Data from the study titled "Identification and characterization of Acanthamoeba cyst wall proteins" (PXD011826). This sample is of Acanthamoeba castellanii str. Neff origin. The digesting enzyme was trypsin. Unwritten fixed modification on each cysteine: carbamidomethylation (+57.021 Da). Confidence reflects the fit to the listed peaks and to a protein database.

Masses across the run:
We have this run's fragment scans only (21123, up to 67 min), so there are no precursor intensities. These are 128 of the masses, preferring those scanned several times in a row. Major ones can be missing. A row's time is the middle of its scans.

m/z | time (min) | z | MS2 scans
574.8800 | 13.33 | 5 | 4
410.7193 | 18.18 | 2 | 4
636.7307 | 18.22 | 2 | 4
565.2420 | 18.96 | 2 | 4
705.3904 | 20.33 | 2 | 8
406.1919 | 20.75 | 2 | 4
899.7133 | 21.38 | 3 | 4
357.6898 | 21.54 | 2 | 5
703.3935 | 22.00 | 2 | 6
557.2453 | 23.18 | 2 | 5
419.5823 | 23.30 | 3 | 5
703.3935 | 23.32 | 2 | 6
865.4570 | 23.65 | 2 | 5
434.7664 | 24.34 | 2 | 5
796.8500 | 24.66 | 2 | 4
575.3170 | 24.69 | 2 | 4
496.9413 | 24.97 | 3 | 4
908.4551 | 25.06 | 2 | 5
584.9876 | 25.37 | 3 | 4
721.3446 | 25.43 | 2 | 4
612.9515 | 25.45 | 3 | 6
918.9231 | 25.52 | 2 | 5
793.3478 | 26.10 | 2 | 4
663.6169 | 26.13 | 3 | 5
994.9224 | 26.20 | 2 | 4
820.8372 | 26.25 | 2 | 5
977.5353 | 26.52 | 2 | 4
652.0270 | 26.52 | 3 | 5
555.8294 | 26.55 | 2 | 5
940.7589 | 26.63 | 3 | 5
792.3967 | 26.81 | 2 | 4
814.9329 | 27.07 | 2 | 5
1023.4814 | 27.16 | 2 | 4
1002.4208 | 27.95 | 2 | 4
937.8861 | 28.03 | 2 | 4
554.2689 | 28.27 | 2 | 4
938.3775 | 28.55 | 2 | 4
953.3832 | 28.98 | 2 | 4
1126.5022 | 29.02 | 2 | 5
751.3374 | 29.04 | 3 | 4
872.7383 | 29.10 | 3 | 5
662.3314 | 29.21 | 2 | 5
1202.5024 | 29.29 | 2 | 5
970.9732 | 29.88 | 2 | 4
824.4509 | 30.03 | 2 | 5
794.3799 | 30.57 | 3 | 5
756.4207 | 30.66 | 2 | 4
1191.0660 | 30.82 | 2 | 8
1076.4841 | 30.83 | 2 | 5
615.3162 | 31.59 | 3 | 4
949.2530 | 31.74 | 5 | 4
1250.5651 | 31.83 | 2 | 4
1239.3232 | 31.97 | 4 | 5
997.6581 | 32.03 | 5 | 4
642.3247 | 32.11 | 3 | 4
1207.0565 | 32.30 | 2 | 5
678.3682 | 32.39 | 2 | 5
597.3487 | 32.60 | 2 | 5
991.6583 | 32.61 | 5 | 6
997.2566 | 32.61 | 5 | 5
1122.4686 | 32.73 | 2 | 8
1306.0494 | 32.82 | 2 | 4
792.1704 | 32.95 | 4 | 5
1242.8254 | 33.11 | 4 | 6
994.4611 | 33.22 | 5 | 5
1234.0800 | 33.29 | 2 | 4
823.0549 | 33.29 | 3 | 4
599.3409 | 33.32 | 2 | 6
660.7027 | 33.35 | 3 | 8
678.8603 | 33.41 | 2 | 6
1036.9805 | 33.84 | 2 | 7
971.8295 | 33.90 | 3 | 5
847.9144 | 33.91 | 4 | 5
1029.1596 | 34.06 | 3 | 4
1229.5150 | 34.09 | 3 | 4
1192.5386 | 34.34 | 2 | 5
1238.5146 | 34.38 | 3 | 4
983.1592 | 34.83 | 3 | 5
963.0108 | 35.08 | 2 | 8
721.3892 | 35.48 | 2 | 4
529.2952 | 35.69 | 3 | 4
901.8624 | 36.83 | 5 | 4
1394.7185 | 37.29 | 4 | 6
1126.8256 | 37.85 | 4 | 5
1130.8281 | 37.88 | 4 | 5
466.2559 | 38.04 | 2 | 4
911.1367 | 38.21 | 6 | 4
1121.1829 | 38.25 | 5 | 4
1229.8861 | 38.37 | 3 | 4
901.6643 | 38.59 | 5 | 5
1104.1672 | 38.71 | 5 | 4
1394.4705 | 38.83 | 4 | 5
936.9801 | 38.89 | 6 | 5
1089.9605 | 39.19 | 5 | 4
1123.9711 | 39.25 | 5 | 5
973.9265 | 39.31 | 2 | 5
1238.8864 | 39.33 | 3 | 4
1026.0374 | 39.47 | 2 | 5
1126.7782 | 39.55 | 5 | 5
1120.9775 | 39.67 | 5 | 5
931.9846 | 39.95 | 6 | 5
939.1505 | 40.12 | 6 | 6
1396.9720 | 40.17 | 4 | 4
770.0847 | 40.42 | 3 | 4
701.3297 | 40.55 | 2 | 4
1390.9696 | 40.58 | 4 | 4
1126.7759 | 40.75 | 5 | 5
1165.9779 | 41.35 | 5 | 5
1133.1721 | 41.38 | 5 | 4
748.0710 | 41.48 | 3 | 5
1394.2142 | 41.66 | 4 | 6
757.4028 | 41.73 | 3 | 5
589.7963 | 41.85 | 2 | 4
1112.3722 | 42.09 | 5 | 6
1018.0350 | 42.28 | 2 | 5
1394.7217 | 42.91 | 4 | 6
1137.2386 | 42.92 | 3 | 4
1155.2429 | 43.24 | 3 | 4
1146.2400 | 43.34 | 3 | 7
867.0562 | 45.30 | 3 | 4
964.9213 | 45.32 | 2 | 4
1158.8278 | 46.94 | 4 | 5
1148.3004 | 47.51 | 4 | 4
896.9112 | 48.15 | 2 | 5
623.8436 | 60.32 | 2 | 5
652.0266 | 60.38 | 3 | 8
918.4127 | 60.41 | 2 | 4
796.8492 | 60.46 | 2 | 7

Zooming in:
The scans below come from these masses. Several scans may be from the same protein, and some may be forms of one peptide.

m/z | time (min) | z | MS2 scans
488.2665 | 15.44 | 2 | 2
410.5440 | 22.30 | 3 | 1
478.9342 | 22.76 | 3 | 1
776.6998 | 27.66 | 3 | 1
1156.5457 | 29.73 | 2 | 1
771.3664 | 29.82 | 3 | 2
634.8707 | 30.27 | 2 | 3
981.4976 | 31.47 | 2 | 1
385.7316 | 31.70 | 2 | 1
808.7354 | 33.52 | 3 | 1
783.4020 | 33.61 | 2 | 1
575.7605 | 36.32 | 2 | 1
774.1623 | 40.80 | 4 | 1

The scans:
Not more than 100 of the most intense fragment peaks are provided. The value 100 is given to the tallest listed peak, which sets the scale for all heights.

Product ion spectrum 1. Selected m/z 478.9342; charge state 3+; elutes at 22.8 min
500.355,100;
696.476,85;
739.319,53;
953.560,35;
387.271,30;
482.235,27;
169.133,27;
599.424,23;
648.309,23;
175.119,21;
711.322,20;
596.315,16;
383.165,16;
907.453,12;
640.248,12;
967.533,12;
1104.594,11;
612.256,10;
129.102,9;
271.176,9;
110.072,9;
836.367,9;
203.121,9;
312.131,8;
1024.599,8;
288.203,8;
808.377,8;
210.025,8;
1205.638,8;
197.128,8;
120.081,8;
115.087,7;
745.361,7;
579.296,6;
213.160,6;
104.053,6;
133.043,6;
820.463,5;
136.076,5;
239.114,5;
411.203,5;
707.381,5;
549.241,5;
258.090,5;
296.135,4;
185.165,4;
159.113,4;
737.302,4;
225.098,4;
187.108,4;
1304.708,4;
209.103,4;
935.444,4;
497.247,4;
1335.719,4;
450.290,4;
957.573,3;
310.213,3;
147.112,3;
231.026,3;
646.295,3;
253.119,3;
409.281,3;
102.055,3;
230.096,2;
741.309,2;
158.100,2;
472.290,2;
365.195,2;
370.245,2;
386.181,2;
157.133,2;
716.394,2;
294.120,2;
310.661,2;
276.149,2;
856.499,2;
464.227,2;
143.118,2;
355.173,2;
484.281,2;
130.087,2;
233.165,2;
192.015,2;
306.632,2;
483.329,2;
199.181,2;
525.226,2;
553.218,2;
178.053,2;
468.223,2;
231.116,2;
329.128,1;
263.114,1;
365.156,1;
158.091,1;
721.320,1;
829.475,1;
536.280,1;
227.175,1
Peaks accounted for: {"immonium H": 110.07, "immonium C(cam)": 133.04, "y1-NH3": 158.09, "a2": 159.11, "internal PV-CO": 169.13, "y1": 175.12, "internal VI-CO": 185.17, "b2": 187.11, "internal PV": 197.13, "internal HA": 209.10, "internal VI": 213.16, "internal SH": 225.10, "internal PC-CO": 230.10, "internal PC": 258.09, "y2-NH3": 271.18, "y2": 288.20, "internal SSH-H2O": 294.12, "internal SHA": 296.14, "internal PVI": 310.21, "internal SSH": 312.13, "internal APC": 329.13, "y3-NH3": 370.25, "internal SSHA": 383.17, "y3": 387.27, "internal PVIV": 409.28, "b5-H2O": 464.23, "b9²⁺": 468.22, "b5": 482.24, "y4-NH3": 483.33, "y4": 500.36, "y5": 599.42, "y6": 696.48, "a7": 711.32, "b7": 739.32, "a8": 808.38, "b8": 836.37, "y7": 856.50, "b9": 935.44, "y8": 953.56, "y9": 1024.60, "y12": 1335.72}
Putative peptide: VSSHAPCPVIVIR 0.99
Source protein: Universal stress domain containing protein (ACA1_174480, L8HHU8)

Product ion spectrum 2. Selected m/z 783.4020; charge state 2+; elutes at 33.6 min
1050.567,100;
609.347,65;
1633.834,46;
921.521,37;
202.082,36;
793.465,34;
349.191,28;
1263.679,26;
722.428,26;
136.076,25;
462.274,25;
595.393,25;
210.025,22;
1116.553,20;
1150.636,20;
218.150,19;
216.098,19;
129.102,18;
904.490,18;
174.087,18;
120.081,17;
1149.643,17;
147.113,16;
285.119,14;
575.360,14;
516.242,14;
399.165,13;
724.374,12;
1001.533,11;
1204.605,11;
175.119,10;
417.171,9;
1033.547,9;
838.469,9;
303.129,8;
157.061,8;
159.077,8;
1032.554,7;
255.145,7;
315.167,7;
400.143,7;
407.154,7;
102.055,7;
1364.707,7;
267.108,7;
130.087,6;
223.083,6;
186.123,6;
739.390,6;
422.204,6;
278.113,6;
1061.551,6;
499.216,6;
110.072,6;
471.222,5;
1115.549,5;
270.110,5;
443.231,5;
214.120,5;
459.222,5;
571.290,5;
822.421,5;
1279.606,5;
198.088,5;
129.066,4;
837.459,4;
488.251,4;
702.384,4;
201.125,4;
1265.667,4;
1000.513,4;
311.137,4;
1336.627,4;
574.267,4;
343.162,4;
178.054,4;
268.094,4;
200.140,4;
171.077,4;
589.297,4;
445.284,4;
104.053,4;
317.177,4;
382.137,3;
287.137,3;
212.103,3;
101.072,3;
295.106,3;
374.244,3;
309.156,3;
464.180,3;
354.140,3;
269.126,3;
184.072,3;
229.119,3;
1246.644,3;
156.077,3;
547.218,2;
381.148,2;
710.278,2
Peaks accounted for: {"immonium Q": 101.07, "immonium E": 102.06, "immonium M": 104.05, "immonium F": 120.08, "y1-H2O": 129.10, "y1-NH3": 130.09, "y1": 147.11, "a2": 174.09, "b2-H2O": 184.07, "internal NV-CO": 186.12, "internal TN-H2O": 198.09, "y2-H2O": 200.14, "y2-NH3": 201.13, "b2": 202.08, "internal NV": 214.12, "internal TN": 216.10, "y2": 218.15, "internal VE": 229.12, "b3-H2O": 285.12, "b3": 303.13, "internal TNV": 315.17, "internal NVE": 343.16, "y3": 349.19, "internal FLL": 374.24, "b4-H2O": 399.17, "b4-NH3": 400.14, "b4": 417.17, "internal AFLL": 445.28, "y4": 462.27, "internal NVEQ": 471.22, "b5-NH3": 499.22, "b5": 516.24, "y5": 575.36, "y6": 722.43, "y7": 793.47, "y8-NH3": 904.49, "y8": 921.52, "y9-H2O": 1032.55, "y9-NH3": 1033.55, "y9": 1050.57, "y10": 1149.64, "y10 isotope": 1150.64, "y11-NH3": 1246.64, "y11": 1263.68}
Putative peptide: NSTNVEQAFLLMAK 0.99
Source protein: Ras subfamily protein (ACA1_243420, L8GK29)

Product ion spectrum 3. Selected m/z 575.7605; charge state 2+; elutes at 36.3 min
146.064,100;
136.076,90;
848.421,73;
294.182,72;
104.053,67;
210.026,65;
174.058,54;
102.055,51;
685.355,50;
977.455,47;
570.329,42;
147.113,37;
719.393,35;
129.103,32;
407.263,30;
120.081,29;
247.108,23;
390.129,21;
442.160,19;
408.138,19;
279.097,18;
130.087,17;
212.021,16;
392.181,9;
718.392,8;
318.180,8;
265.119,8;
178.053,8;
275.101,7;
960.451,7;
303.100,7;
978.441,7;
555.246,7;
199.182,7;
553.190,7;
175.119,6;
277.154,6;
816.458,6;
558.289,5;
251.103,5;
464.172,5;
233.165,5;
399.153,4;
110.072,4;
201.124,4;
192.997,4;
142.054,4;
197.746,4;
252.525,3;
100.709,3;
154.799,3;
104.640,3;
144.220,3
Peaks accounted for: {"immonium E": 102.06, "immonium M": 104.05, "immonium F": 120.08, "y1-H2O": 129.10, "y1-NH3": 130.09, "immonium Y": 136.08, "a1": 146.06, "y1": 147.11, "b1": 174.06, "internal YD-CO": 251.10, "y2-NH3": 277.15, "internal YD": 279.10, "y2": 294.18, "b2": 303.10, "internal EYD-H2O": 390.13, "internal DYL": 392.18, "y3": 407.26, "internal EYD": 408.14, "internal YDY": 442.16, "internal YDYL": 555.25, "y4": 570.33, "y5": 685.36, "y6": 848.42, "y7": 977.46}
Putative peptide: [Acetyl]-MEYDYLFK 0.99
Source protein: Ras subfamily protein (ACA1_243420, L8GK29)

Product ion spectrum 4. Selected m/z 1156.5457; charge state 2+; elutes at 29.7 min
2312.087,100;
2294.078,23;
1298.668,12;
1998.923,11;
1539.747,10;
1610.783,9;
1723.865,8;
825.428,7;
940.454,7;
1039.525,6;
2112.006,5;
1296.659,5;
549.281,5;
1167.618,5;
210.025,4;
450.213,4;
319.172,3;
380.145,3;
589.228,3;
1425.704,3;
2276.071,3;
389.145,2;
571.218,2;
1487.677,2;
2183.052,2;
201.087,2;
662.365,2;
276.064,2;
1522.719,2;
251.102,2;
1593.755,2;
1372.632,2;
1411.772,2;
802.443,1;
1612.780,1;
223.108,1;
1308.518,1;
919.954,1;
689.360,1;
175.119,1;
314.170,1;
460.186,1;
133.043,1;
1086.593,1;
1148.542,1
Peaks accounted for: {"immonium C(cam)": 133.04, "y1": 175.12, "b2": 201.09, "internal CD": 276.06, "b3": 314.17, "y3": 319.17, "internal ICD": 389.15, "y4": 450.21, "internal AICD": 460.19, "y5": 549.28, "b5-H2O": 571.22, "b5": 589.23, "y6": 662.37, "y7": 825.43, "y16²⁺": 919.95, "y8": 940.45, "y9": 1039.53, "y10": 1167.62, "y11": 1296.66, "b12": 1372.63, "y12": 1425.70, "b13": 1487.68, "y13-NH3": 1522.72, "y13": 1539.75, "y14-NH3": 1593.76, "y14": 1610.78, "y15": 1723.87, "y17": 1998.92, "y18": 2112.01, "y19": 2183.05, "prec": 2312.09}
Putative peptide: EAICDLANEEKVDYIVMGSR 0.99
Source protein: Universal stress domain containing protein (ACA1_174480, L8HHU8)

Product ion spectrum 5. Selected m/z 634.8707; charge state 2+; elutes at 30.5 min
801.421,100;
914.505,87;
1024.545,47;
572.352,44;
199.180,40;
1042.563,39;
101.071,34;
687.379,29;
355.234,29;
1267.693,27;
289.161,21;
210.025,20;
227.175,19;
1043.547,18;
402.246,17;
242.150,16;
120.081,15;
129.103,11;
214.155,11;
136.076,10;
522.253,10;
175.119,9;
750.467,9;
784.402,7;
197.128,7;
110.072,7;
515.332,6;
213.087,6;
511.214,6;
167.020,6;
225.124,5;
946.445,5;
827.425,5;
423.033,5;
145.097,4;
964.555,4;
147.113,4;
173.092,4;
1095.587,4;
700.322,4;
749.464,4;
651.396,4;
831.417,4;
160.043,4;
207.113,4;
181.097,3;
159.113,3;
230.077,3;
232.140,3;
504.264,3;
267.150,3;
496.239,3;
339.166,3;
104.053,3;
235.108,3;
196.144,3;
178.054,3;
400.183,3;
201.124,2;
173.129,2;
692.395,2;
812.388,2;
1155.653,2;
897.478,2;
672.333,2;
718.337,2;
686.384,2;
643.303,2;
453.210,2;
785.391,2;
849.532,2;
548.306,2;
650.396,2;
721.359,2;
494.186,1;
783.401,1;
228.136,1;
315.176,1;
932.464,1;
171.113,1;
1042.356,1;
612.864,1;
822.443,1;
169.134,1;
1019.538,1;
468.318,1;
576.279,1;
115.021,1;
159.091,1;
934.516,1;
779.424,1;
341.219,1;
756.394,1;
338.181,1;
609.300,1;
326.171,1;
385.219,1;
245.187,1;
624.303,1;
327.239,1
Peaks accounted for: {"y1": 175.12, "a2": 199.18, "b2": 227.18, "internal LGG": 228.14, "y2": 232.14, "y3": 289.16, "internal GLLG": 341.22, "y4-NH3": 385.22, "y4": 402.25, "y5": 515.33, "y6": 572.35, "y10-H2O": 1024.55, "y10": 1042.56, "y11": 1155.65}
Putative peptide: LLEINNGLLGGR 0.99
Source protein: Choice-of-anchor A domain-containing protein (ACA1_377440, L8GRQ1)

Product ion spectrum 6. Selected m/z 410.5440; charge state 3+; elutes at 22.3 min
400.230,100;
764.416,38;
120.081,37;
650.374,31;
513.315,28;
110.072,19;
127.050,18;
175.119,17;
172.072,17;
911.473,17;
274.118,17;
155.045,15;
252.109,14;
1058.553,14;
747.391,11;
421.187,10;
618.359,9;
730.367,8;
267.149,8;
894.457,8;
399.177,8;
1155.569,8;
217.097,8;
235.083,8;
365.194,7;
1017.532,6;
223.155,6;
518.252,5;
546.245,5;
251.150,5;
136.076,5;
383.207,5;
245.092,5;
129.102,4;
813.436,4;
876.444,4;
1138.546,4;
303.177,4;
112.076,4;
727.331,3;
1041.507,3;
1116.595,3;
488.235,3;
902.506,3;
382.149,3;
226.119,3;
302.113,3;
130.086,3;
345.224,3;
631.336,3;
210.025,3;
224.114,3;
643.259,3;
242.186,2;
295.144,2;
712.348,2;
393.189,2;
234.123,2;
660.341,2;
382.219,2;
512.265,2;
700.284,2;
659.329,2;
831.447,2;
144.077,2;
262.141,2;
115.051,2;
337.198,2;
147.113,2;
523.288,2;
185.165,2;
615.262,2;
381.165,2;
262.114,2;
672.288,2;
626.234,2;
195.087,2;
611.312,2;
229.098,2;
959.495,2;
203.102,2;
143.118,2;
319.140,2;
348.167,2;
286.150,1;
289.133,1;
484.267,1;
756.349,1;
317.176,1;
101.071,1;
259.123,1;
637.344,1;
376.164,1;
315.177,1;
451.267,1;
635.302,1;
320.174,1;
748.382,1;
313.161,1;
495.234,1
Peaks accounted for: {"immonium Q": 101.07, "immonium H": 110.07, "immonium F": 120.08, "a2": 144.08, "b2-NH3": 155.05, "b2": 172.07, "y1": 175.12, "internal HI-CO": 223.16, "internal NH-CO": 224.11, "internal PQ": 226.12, "internal HI": 251.15, "internal NH": 252.11, "internal FF-CO": 267.15, "y2-NH3": 286.15, "internal FF": 295.14, "b3-NH3": 302.11, "y2": 303.18, "y5-NH3²⁺": 317.18, "b3": 319.14, "internal NHI": 365.19, "y3-H2O": 382.22, "y3-NH3": 383.21, "internal FNH": 399.18, "y3": 400.23, "internal FNHI": 512.27, "y4": 513.32, "internal FFNH": 546.25, "y5": 650.37, "b6-NH3": 700.28, "y6-NH3": 747.39, "y6": 764.42, "y7-NH3": 894.46, "y8": 1058.55, "y9-NH3": 1155.57}
Putative peptide: GNFFNHIPQR 0.99
Source protein: Choice-of-anchor A domain-containing protein (ACA1_377440, L8GRQ1)

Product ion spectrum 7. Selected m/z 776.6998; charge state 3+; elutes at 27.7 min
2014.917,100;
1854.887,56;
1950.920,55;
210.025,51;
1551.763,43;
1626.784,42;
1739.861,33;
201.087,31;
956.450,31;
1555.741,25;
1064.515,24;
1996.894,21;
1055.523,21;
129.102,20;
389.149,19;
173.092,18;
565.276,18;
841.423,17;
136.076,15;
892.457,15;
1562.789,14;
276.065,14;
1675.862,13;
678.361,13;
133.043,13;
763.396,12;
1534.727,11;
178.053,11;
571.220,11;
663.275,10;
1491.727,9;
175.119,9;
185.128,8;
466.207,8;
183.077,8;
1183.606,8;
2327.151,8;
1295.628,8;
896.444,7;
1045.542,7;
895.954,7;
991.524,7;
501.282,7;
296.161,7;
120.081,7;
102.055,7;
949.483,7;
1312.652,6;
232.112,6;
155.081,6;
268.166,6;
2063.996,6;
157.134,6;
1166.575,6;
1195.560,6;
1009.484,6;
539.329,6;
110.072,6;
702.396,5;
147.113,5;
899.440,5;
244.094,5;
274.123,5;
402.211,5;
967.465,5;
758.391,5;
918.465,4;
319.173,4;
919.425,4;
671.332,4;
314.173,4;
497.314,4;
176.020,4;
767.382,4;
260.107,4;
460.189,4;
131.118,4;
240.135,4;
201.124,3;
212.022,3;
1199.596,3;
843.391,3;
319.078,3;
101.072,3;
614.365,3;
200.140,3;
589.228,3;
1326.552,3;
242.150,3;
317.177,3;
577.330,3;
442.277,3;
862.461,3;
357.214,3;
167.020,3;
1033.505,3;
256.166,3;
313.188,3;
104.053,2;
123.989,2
Compared with scan 4, this peptide measures about 16.00 Da heavier. The peaks in common include that scan's b2, b3, b5, y1 and y3. Moved by the same mass: that scan's y4 to 466.21, y5 to 565.28, y6 to 678.36, y7 to 841.42, y8 to 956.45.
Peaks accounted for: {"a1": 102.06, "immonium M": 104.05, "immonium C(cam)": 133.04, "immonium Y": 136.08, "a2": 173.09, "y1": 175.12, "b2-H2O": 183.08, "b2": 201.09, "internal NE": 244.09, "internal IC": 274.12, "internal CD": 276.07, "b3-H2O": 296.16, "b3": 314.17, "y3": 319.17, "internal ICD": 389.15, "y4-CH4SO": 402.21, "internal AICD": 460.19, "y4": 466.21, "y5": 565.28, "b5-H2O": 571.22, "b5": 589.23, "y6-CH4SO": 614.37, "y6": 678.36, "y7": 841.42, "y8-CH4SO": 892.46, "y8": 956.45, "y9-CH4SO": 991.52, "y9": 1055.52, "y18²⁺": 1064.52, "y10-NH3": 1166.58, "y10": 1183.61, "y11-NH3": 1295.63, "y11": 1312.65, "y13": 1555.74, "y14-CH4SO": 1562.79, "y14": 1626.78, "y15-CH4SO": 1675.86, "y15": 1739.86, "y16": 1854.89, "y17-CH4SO": 1950.92, "y17-H2O": 1996.89, "y17": 2014.92, "y18-CH4SO": 2064.00}
Putative peptide: EAICDLANEEKVDYIVM[Oxidation]GSR 0.99
Source protein: Universal stress domain containing protein (ACA1_174480, L8HHU8)
Probable second peptide in the scan: LAATMDSVADSLTTR (2+, m/z 776.39): b2 185.13, b3 256.17, b4 357.21, y5 577.33, y7 763.40, y8 862.46, y11 1195.56

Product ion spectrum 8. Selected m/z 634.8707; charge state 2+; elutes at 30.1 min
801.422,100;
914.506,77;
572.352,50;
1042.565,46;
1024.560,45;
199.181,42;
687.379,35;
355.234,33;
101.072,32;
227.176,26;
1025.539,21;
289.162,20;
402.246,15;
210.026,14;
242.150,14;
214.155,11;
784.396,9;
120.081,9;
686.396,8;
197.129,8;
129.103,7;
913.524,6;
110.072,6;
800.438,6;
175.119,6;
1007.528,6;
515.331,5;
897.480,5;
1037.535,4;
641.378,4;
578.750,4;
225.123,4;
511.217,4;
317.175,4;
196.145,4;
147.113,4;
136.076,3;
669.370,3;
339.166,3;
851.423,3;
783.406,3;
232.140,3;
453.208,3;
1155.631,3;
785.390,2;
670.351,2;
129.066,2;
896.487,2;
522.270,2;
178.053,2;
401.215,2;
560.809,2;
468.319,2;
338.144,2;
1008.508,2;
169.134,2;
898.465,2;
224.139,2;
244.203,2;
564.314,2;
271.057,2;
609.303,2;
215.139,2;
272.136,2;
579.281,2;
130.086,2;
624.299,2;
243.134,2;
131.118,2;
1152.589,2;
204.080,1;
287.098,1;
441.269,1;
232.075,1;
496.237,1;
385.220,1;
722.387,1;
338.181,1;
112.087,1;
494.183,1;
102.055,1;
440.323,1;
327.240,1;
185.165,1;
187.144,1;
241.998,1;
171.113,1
Same precursor as scan 5 and at about the same time. Shared peaks include scan 5's b2, y1, y2, y3, y4, y5, y6 and y10.
Peaks accounted for: {"immonium E": 102.06, "immonium R-NH3": 112.09, "y1": 175.12, "a2": 199.18, "b2": 227.18, "y2": 232.14, "y3-NH3": 272.14, "y3": 289.16, "y4-NH3": 385.22, "y4": 402.25, "y5": 515.33, "y6": 572.35, "y7-NH3": 669.37, "y7": 686.40, "y8-NH3": 783.41, "y8": 800.44, "y9-NH3": 896.49, "y9": 913.52, "y10-H2O": 1024.56, "y10-NH3": 1025.54, "y10": 1042.57}
Putative peptide: LLEINNGLLGGR 0.99
Source protein: Choice-of-anchor A domain-containing protein (ACA1_377440, L8GRQ1)

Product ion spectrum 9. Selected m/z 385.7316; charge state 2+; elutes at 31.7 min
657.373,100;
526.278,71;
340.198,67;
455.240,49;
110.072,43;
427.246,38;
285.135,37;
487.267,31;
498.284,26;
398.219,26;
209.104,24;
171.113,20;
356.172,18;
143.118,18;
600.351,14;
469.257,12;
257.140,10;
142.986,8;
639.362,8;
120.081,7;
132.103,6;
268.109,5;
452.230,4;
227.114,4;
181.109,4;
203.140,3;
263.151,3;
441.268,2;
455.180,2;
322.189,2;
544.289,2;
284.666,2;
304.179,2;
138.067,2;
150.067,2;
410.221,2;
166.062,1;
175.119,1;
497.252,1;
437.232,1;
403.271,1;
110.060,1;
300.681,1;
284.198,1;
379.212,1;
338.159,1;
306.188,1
Peaks accounted for: {"immonium H": 110.07, "immonium F": 120.08, "y1": 132.10, "a2": 143.12, "b2": 171.11, "internal HA-CO": 181.11, "y2": 203.14, "internal HA": 209.10, "internal FH-CO": 257.14, "b3": 284.20, "b5²⁺": 284.67, "internal FH": 285.14, "y5²⁺": 300.68, "y3-H2O": 322.19, "y3": 340.20, "internal FHA": 356.17, "internal LFH": 398.22, "internal GLFH": 455.24, "y4-H2O": 469.26, "y4": 487.27, "y5": 600.35, "b6": 639.36, "y6": 657.37}
Putative peptide: LGLFHAL 0.99
Source protein: Universal stress domain containing protein (ACA1_174480, L8HHU8)

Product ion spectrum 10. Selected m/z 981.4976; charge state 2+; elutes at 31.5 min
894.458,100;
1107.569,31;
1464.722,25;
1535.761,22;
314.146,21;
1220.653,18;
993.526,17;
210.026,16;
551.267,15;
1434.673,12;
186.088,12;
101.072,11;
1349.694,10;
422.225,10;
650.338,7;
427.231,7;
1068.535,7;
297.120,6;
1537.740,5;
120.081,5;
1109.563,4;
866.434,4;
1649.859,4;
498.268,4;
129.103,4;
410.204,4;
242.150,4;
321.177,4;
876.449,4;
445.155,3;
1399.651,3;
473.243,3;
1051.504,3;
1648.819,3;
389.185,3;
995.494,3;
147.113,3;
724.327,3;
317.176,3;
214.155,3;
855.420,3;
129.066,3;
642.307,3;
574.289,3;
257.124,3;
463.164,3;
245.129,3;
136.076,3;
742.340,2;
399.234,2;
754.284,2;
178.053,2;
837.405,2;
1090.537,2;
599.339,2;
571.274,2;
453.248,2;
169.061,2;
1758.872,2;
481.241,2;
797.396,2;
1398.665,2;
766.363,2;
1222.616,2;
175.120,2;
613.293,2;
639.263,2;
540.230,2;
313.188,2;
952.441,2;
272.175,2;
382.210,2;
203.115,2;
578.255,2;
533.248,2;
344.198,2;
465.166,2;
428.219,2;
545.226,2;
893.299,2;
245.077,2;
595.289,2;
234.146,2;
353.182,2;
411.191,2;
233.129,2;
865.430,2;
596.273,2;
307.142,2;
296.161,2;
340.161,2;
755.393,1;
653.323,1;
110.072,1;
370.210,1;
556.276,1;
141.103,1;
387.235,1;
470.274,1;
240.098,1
Peaks accounted for: {"immonium Q": 101.07, "immonium F": 120.08, "y1-H2O": 129.10, "y1": 147.11, "b2-NH3": 169.06, "b2": 186.09, "internal QL-CO": 214.16, "y2": 234.15, "internal QL": 242.15, "internal DE": 245.08, "internal PF": 245.13, "internal QQ": 257.12, "b3-NH3": 297.12, "internal QLA": 313.19, "b3": 314.15, "y3": 321.18, "internal VPF": 344.20, "internal QQL": 370.21, "a4": 399.23, "b4-NH3": 410.20, "y4": 422.23, "b4": 427.23, "a5": 470.27, "internal PFVE": 473.24, "b5-NH3": 481.24, "b5": 498.27, "y5": 551.27, "internal PFVET": 574.29, "b6-H2O": 595.29, "b6-NH3": 596.27, "b6": 613.29, "y6": 650.34, "b7-H2O": 724.33, "b7": 742.34, "b8-H2O": 837.41, "b8": 855.42, "y8-H2O": 876.45, "y8": 894.46, "b9-NH3": 952.44, "y9": 993.53, "b10-NH3": 1051.50, "b10": 1068.54, "y10-NH3": 1090.54, "y10": 1107.57, "y11": 1220.65, "y12": 1349.69, "y13": 1464.72, "y14": 1535.76}
Putative peptide: GQQLADELNVPFVETSSK 0.99
Source protein: Ras subfamily protein (ACA1_243420, L8GK29)

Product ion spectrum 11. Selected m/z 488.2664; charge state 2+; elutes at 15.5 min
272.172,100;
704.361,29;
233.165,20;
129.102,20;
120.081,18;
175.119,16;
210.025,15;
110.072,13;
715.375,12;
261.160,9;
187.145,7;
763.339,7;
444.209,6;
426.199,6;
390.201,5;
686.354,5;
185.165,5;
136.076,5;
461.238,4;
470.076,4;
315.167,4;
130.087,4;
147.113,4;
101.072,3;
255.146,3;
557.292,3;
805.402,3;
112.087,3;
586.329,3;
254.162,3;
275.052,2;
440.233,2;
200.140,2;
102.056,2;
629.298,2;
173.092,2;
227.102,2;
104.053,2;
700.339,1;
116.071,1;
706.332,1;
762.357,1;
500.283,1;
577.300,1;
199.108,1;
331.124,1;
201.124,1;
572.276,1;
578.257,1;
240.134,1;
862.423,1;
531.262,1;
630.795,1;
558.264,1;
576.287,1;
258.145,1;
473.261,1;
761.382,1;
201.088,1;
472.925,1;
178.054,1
Peaks accounted for: {"immonium E": 102.06, "immonium R-NH3": 112.09, "immonium F": 120.08, "internal EA-CO": 173.09, "y1": 175.12, "internal AK": 200.14, "internal EA": 201.09, "a2": 233.17, "y2-H2O": 254.16, "y2-NH3": 255.15, "b2": 261.16, "y2": 272.17, "internal AKD": 315.17, "b3": 390.20, "internal EAKD": 444.21, "b4": 461.24, "y5": 586.33, "b6-H2O": 686.35, "b6": 704.36, "y6": 715.38}
Putative peptide: FIEAKDPR 0.98
Source protein: Universal stress domain containing protein (ACA1_174480, L8HHU8)

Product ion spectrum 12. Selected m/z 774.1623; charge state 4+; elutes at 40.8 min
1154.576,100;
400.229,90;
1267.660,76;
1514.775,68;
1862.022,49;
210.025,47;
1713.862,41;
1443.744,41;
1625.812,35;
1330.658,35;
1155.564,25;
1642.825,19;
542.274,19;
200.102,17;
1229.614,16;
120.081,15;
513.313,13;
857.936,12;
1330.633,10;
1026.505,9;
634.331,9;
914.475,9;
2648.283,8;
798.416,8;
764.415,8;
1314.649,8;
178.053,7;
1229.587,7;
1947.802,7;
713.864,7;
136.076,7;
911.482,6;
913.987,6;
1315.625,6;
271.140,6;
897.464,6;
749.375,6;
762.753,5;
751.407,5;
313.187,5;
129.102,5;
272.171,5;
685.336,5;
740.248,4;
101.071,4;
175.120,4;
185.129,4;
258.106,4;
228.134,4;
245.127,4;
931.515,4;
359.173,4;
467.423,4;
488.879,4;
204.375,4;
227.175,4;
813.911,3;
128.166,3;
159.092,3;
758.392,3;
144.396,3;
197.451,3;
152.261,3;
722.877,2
Compared with scan 6, the neutral mass is about 1864.01 Da heavier. Recurring here: scan 6's y1, y3, y4 and y6.
Peaks accounted for: {"immonium Q": 101.07, "immonium F": 120.08, "y1": 175.12, "internal AL": 185.13, "internal AQ": 200.10, "internal LI": 227.18, "b2": 228.13, "internal EGA": 258.11, "internal AQA": 271.14, "internal IAQ": 313.19, "y3": 400.23, "y4": 513.31, "b10²⁺": 542.27, "b12²⁺": 634.33, "y12-NH3²⁺": 713.86, "y13-NH3²⁺": 749.38, "y6": 764.42, "b7": 798.42, "y7": 911.48, "y16²⁺": 913.99, "b9": 1026.51, "b11": 1154.58, "y9-NH3": 1155.56, "y10": 1229.61, "b12": 1267.66, "y11": 1330.66, "y12": 1443.74, "y13": 1514.78, "y14-NH3": 1625.81, "y14": 1642.83, "y15": 1713.86}
Putative peptide: INVDRAEVEGALIAQALTGNFFNHIPQR 0.99
Source protein: Choice-of-anchor A domain-containing protein (ACA1_377440, L8GRQ1)

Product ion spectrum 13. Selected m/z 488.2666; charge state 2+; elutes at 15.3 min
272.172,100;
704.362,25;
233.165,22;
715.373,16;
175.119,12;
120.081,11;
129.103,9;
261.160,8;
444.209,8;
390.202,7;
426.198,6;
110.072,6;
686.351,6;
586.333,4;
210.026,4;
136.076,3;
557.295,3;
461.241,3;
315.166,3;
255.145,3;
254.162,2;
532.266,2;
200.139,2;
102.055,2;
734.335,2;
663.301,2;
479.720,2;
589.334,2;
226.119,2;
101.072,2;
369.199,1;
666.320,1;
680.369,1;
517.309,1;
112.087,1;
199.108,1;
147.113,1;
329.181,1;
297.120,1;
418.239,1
Same precursor as scan 11 and at about the same time. The peaks in common include that scan's b2, b3, b4, b6, y1, y2, y5 and y6.
Peaks accounted for: {"immonium E": 102.06, "immonium R-NH3": 112.09, "immonium F": 120.08, "y1": 175.12, "internal AK": 200.14, "a2": 233.17, "y2-H2O": 254.16, "y2-NH3": 255.15, "b2": 261.16, "y2": 272.17, "internal AKD": 315.17, "internal EAK": 329.18, "b3": 390.20, "internal EAKD": 444.21, "b4": 461.24, "y5": 586.33, "b5": 589.33, "b6-H2O": 686.35, "b6": 704.36, "y6": 715.37}
Putative peptide: FIEAKDPR 0.99
Source protein: Universal stress domain containing protein (ACA1_174480, L8HHU8)

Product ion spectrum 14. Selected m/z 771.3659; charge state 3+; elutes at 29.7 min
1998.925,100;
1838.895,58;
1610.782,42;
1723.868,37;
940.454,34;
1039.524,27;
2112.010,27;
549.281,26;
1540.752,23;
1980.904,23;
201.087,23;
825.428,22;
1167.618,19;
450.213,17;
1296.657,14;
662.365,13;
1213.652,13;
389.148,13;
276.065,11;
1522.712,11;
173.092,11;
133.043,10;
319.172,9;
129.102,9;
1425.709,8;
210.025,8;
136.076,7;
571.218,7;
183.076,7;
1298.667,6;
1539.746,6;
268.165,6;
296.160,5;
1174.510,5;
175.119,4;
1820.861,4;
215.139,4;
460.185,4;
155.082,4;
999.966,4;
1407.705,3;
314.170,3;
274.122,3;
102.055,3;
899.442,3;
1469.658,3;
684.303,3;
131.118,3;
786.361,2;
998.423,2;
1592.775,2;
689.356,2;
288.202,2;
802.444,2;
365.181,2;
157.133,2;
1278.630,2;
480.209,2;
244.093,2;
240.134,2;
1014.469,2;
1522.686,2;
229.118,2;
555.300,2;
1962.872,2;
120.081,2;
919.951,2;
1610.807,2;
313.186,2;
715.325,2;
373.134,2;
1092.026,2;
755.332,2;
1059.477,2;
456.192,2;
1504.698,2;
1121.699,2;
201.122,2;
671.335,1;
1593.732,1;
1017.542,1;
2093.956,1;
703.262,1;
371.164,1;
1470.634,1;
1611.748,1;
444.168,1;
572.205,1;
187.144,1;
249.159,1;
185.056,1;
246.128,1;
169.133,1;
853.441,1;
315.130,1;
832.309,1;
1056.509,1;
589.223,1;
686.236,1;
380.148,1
The same neutral mass as scan 4, at another charge and at about the same time. The peaks in common include scan 4's y11, y12, y13, y14, y15, y16²⁺, y17 and y18.
Peaks accounted for: {"a1": 102.06, "immonium C(cam)": 133.04, "immonium Y": 136.08, "a2": 173.09, "y1": 175.12, "b2-H2O": 183.08, "b2": 201.09, "internal DL-CO": 201.12, "internal DL": 229.12, "internal NE": 244.09, "internal IC-CO": 246.13, "internal IC": 274.12, "internal CD": 276.07, "b3-H2O": 296.16, "b3": 314.17, "internal ANE": 315.13, "y3": 319.17, "internal NEE": 373.13, "internal ICD": 389.15, "y4": 450.21, "b4-H2O": 456.19, "internal AICD": 460.19, "y5": 549.28, "b5-H2O": 571.22, "b5": 589.22, "y6": 662.37, "b6-H2O": 684.30, "b7-H2O": 755.33, "y7": 825.43, "y16²⁺": 919.95, "y8": 940.45, "b9-H2O": 998.42, "y17²⁺": 999.97, "y9": 1039.52, "y18²⁺": 1056.51, "y19²⁺": 1092.03, "y10": 1167.62, "y11": 1296.66, "y12-H2O": 1407.71, "y12": 1425.71, "b13-H2O": 1469.66, "b13-NH3": 1470.63, "y13-NH3": 1522.71, "y13": 1539.75, "y14-H2O": 1592.78, "y14": 1610.78, "y15": 1723.87, "y16": 1838.90, "y17-H2O": 1980.90, "y17": 1998.93, "y18": 2112.01}
Putative peptide: EAICDLANEEKVDYIVMGSR 0.99
Source protein: Universal stress domain containing protein (ACA1_174480, L8HHU8)

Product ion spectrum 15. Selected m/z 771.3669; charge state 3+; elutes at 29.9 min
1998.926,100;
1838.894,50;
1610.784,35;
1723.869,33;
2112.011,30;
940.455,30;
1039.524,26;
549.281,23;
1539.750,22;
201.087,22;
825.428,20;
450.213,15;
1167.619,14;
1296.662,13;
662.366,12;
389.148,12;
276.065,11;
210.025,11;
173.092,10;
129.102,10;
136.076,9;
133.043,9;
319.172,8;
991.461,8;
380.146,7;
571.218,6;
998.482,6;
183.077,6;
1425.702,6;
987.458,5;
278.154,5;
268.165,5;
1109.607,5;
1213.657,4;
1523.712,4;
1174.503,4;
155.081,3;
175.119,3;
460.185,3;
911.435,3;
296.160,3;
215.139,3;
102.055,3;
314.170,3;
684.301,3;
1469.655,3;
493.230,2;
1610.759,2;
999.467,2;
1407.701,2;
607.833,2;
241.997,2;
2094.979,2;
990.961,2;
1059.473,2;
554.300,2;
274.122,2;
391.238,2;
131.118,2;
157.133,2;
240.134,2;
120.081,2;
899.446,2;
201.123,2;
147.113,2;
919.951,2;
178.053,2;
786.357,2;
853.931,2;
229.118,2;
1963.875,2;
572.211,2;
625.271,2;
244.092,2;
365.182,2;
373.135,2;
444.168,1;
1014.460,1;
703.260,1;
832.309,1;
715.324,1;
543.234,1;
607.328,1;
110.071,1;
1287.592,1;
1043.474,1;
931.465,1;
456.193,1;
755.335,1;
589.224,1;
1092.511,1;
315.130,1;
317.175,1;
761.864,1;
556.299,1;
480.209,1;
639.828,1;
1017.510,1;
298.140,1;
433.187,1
Same neutral mass as scan 4, at another charge and at about the same time. The peaks in common include scan 4's y11, y12, y13, y14, y15, y16²⁺, y17 and y18.
Peaks accounted for: {"a1": 102.06, "immonium C(cam)": 133.04, "immonium Y": 136.08, "a2": 173.09, "y1": 175.12, "b2-H2O": 183.08, "b2": 201.09, "internal DL-CO": 201.12, "internal DL": 229.12, "internal NE": 244.09, "internal IC": 274.12, "internal CD": 276.07, "b3-H2O": 296.16, "b3": 314.17, "internal ANE": 315.13, "y3": 319.17, "internal NEE": 373.14, "internal ICD": 389.15, "y4-NH3": 433.19, "y4": 450.21, "b4-H2O": 456.19, "internal AICD": 460.19, "y5": 549.28, "b5-H2O": 571.22, "b5": 589.22, "y11-H2O²⁺": 639.83, "y6": 662.37, "b6-H2O": 684.30, "b7-H2O": 755.34, "y13-NH3²⁺": 761.86, "y7": 825.43, "y15-NH3²⁺": 853.93, "y16-NH3²⁺": 911.44, "y16²⁺": 919.95, "y8": 940.46, "y17-H2O²⁺": 990.96, "y17-NH3²⁺": 991.46, "y9": 1039.52, "y10": 1167.62, "y11": 1296.66, "y12-H2O": 1407.70, "y12": 1425.70, "b13-H2O": 1469.66, "y13": 1539.75, "y14": 1610.78, "y15": 1723.87, "y16": 1838.89, "y17": 1998.93, "y18-NH3": 2094.98, "y18": 2112.01}
Putative peptide: EAICDLANEEKVDYIVMGSR 0.99
Source protein: Universal stress domain containing protein (ACA1_174480, L8HHU8)

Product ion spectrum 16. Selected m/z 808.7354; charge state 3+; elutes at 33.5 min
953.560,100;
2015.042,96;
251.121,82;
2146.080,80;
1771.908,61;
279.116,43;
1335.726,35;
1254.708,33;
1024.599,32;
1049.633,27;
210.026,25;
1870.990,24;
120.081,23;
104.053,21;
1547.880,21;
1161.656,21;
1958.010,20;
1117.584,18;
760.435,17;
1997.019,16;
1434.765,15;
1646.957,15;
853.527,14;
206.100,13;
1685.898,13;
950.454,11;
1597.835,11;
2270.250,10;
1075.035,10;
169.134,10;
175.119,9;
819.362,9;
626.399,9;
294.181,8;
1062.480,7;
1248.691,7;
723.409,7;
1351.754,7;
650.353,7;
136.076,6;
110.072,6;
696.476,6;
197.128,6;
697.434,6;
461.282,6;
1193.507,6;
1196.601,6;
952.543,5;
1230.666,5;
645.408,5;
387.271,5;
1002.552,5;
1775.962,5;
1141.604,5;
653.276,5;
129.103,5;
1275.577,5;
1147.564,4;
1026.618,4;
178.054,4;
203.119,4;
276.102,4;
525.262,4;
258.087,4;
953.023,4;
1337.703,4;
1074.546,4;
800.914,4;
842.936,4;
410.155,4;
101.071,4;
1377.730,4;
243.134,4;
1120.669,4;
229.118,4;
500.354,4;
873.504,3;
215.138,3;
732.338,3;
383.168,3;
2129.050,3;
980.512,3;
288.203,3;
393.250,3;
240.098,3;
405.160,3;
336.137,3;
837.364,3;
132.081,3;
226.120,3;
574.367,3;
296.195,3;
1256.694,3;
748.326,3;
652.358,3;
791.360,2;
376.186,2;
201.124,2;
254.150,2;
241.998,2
Compared with scan 1, this peptide measures about 989.40 Da heavier. The peaks in common include scan 1's y1, y2, y3, y4, y6, y8, y9 and y12.
Peaks accounted for: {"immonium M": 104.05, "immonium H": 110.07, "immonium F": 120.08, "immonium Y": 136.08, "internal PV-CO": 169.13, "y1": 175.12, "internal PV": 197.13, "a2": 251.12, "internal MGS": 276.10, "b2": 279.12, "y2": 288.20, "internal FMG": 336.14, "internal SSHA": 383.17, "y3": 387.27, "b3": 410.16, "y4": 500.35, "b6": 653.28, "y6": 696.48, "y15²⁺": 842.94, "y8": 953.56, "y9": 1024.60, "y10": 1161.66, "y11-H2O": 1230.67, "y11": 1248.69, "y12": 1335.73, "y13": 1434.77, "y14": 1597.84, "y16": 1771.91, "y17": 1870.99, "y18": 1958.01, "y19-H2O": 1997.02, "y19": 2015.04, "y20-NH3": 2129.05, "y20": 2146.08}
Putative peptide: MFMGSVSSYVSSHAPCPVIVIR 0.99
Source protein: Universal stress domain containing protein (ACA1_174480, L8HHU8)

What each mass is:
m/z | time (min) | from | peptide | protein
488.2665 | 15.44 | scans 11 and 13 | FIEAKDPR | Universal stress domain containing protein (L8HHU8)
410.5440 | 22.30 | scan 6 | GNFFNHIPQR | Choice-of-anchor A domain-containing protein (L8GRQ1)
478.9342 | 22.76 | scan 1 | VSSHAPCPVIVIR | Universal stress domain containing protein (L8HHU8)
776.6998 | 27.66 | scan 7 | EAICDLANEEKVDYIVM[Oxidation]GSR | Universal stress domain containing protein (L8HHU8)
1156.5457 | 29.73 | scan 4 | EAICDLANEEKVDYIVMGSR | Universal stress domain containing protein (L8HHU8)
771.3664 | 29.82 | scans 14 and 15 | EAICDLANEEKVDYIVMGSR | Universal stress domain containing protein (L8HHU8)
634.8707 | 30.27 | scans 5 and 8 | LLEINNGLLGGR | Choice-of-anchor A domain-containing protein (L8GRQ1)
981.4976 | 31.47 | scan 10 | GQQLADELNVPFVETSSK | Ras subfamily protein (L8GK29)
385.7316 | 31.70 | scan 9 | LGLFHAL | Universal stress domain containing protein (L8HHU8)
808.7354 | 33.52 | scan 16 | MFMGSVSSYVSSHAPCPVIVIR | Universal stress domain containing protein (L8HHU8)
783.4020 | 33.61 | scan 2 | NSTNVEQAFLLMAK | Ras subfamily protein (L8GK29)
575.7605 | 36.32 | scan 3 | [Acetyl]-MEYDYLFK | Ras subfamily protein (L8GK29)
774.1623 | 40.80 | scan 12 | INVDRAEVEGALIAQALTGNFFNHIPQR | Choice-of-anchor A domain-containing protein (L8GRQ1)

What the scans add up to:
- Scans 1, 4, 7, 9, 11, 13, 14, 15 and 16: 5 peptides of Universal stress domain containing protein (ACA1_174480, L8HHU8). These scans cover residues 120-126, 216-243 and 251-272 of its 405 residues.
- Scans 2, 3 and 10: 3 peptides of Ras subfamily protein (ACA1_243420, L8GK29). These scans cover residues 1-8 and 127-158 of its 264 residues.
- Scans 5, 6, 8 and 12: 3 peptides of Choice-of-anchor A domain-containing protein (ACA1_377440, L8GRQ1). These scans cover residues 151-162 and 438-465 of its 494 residues.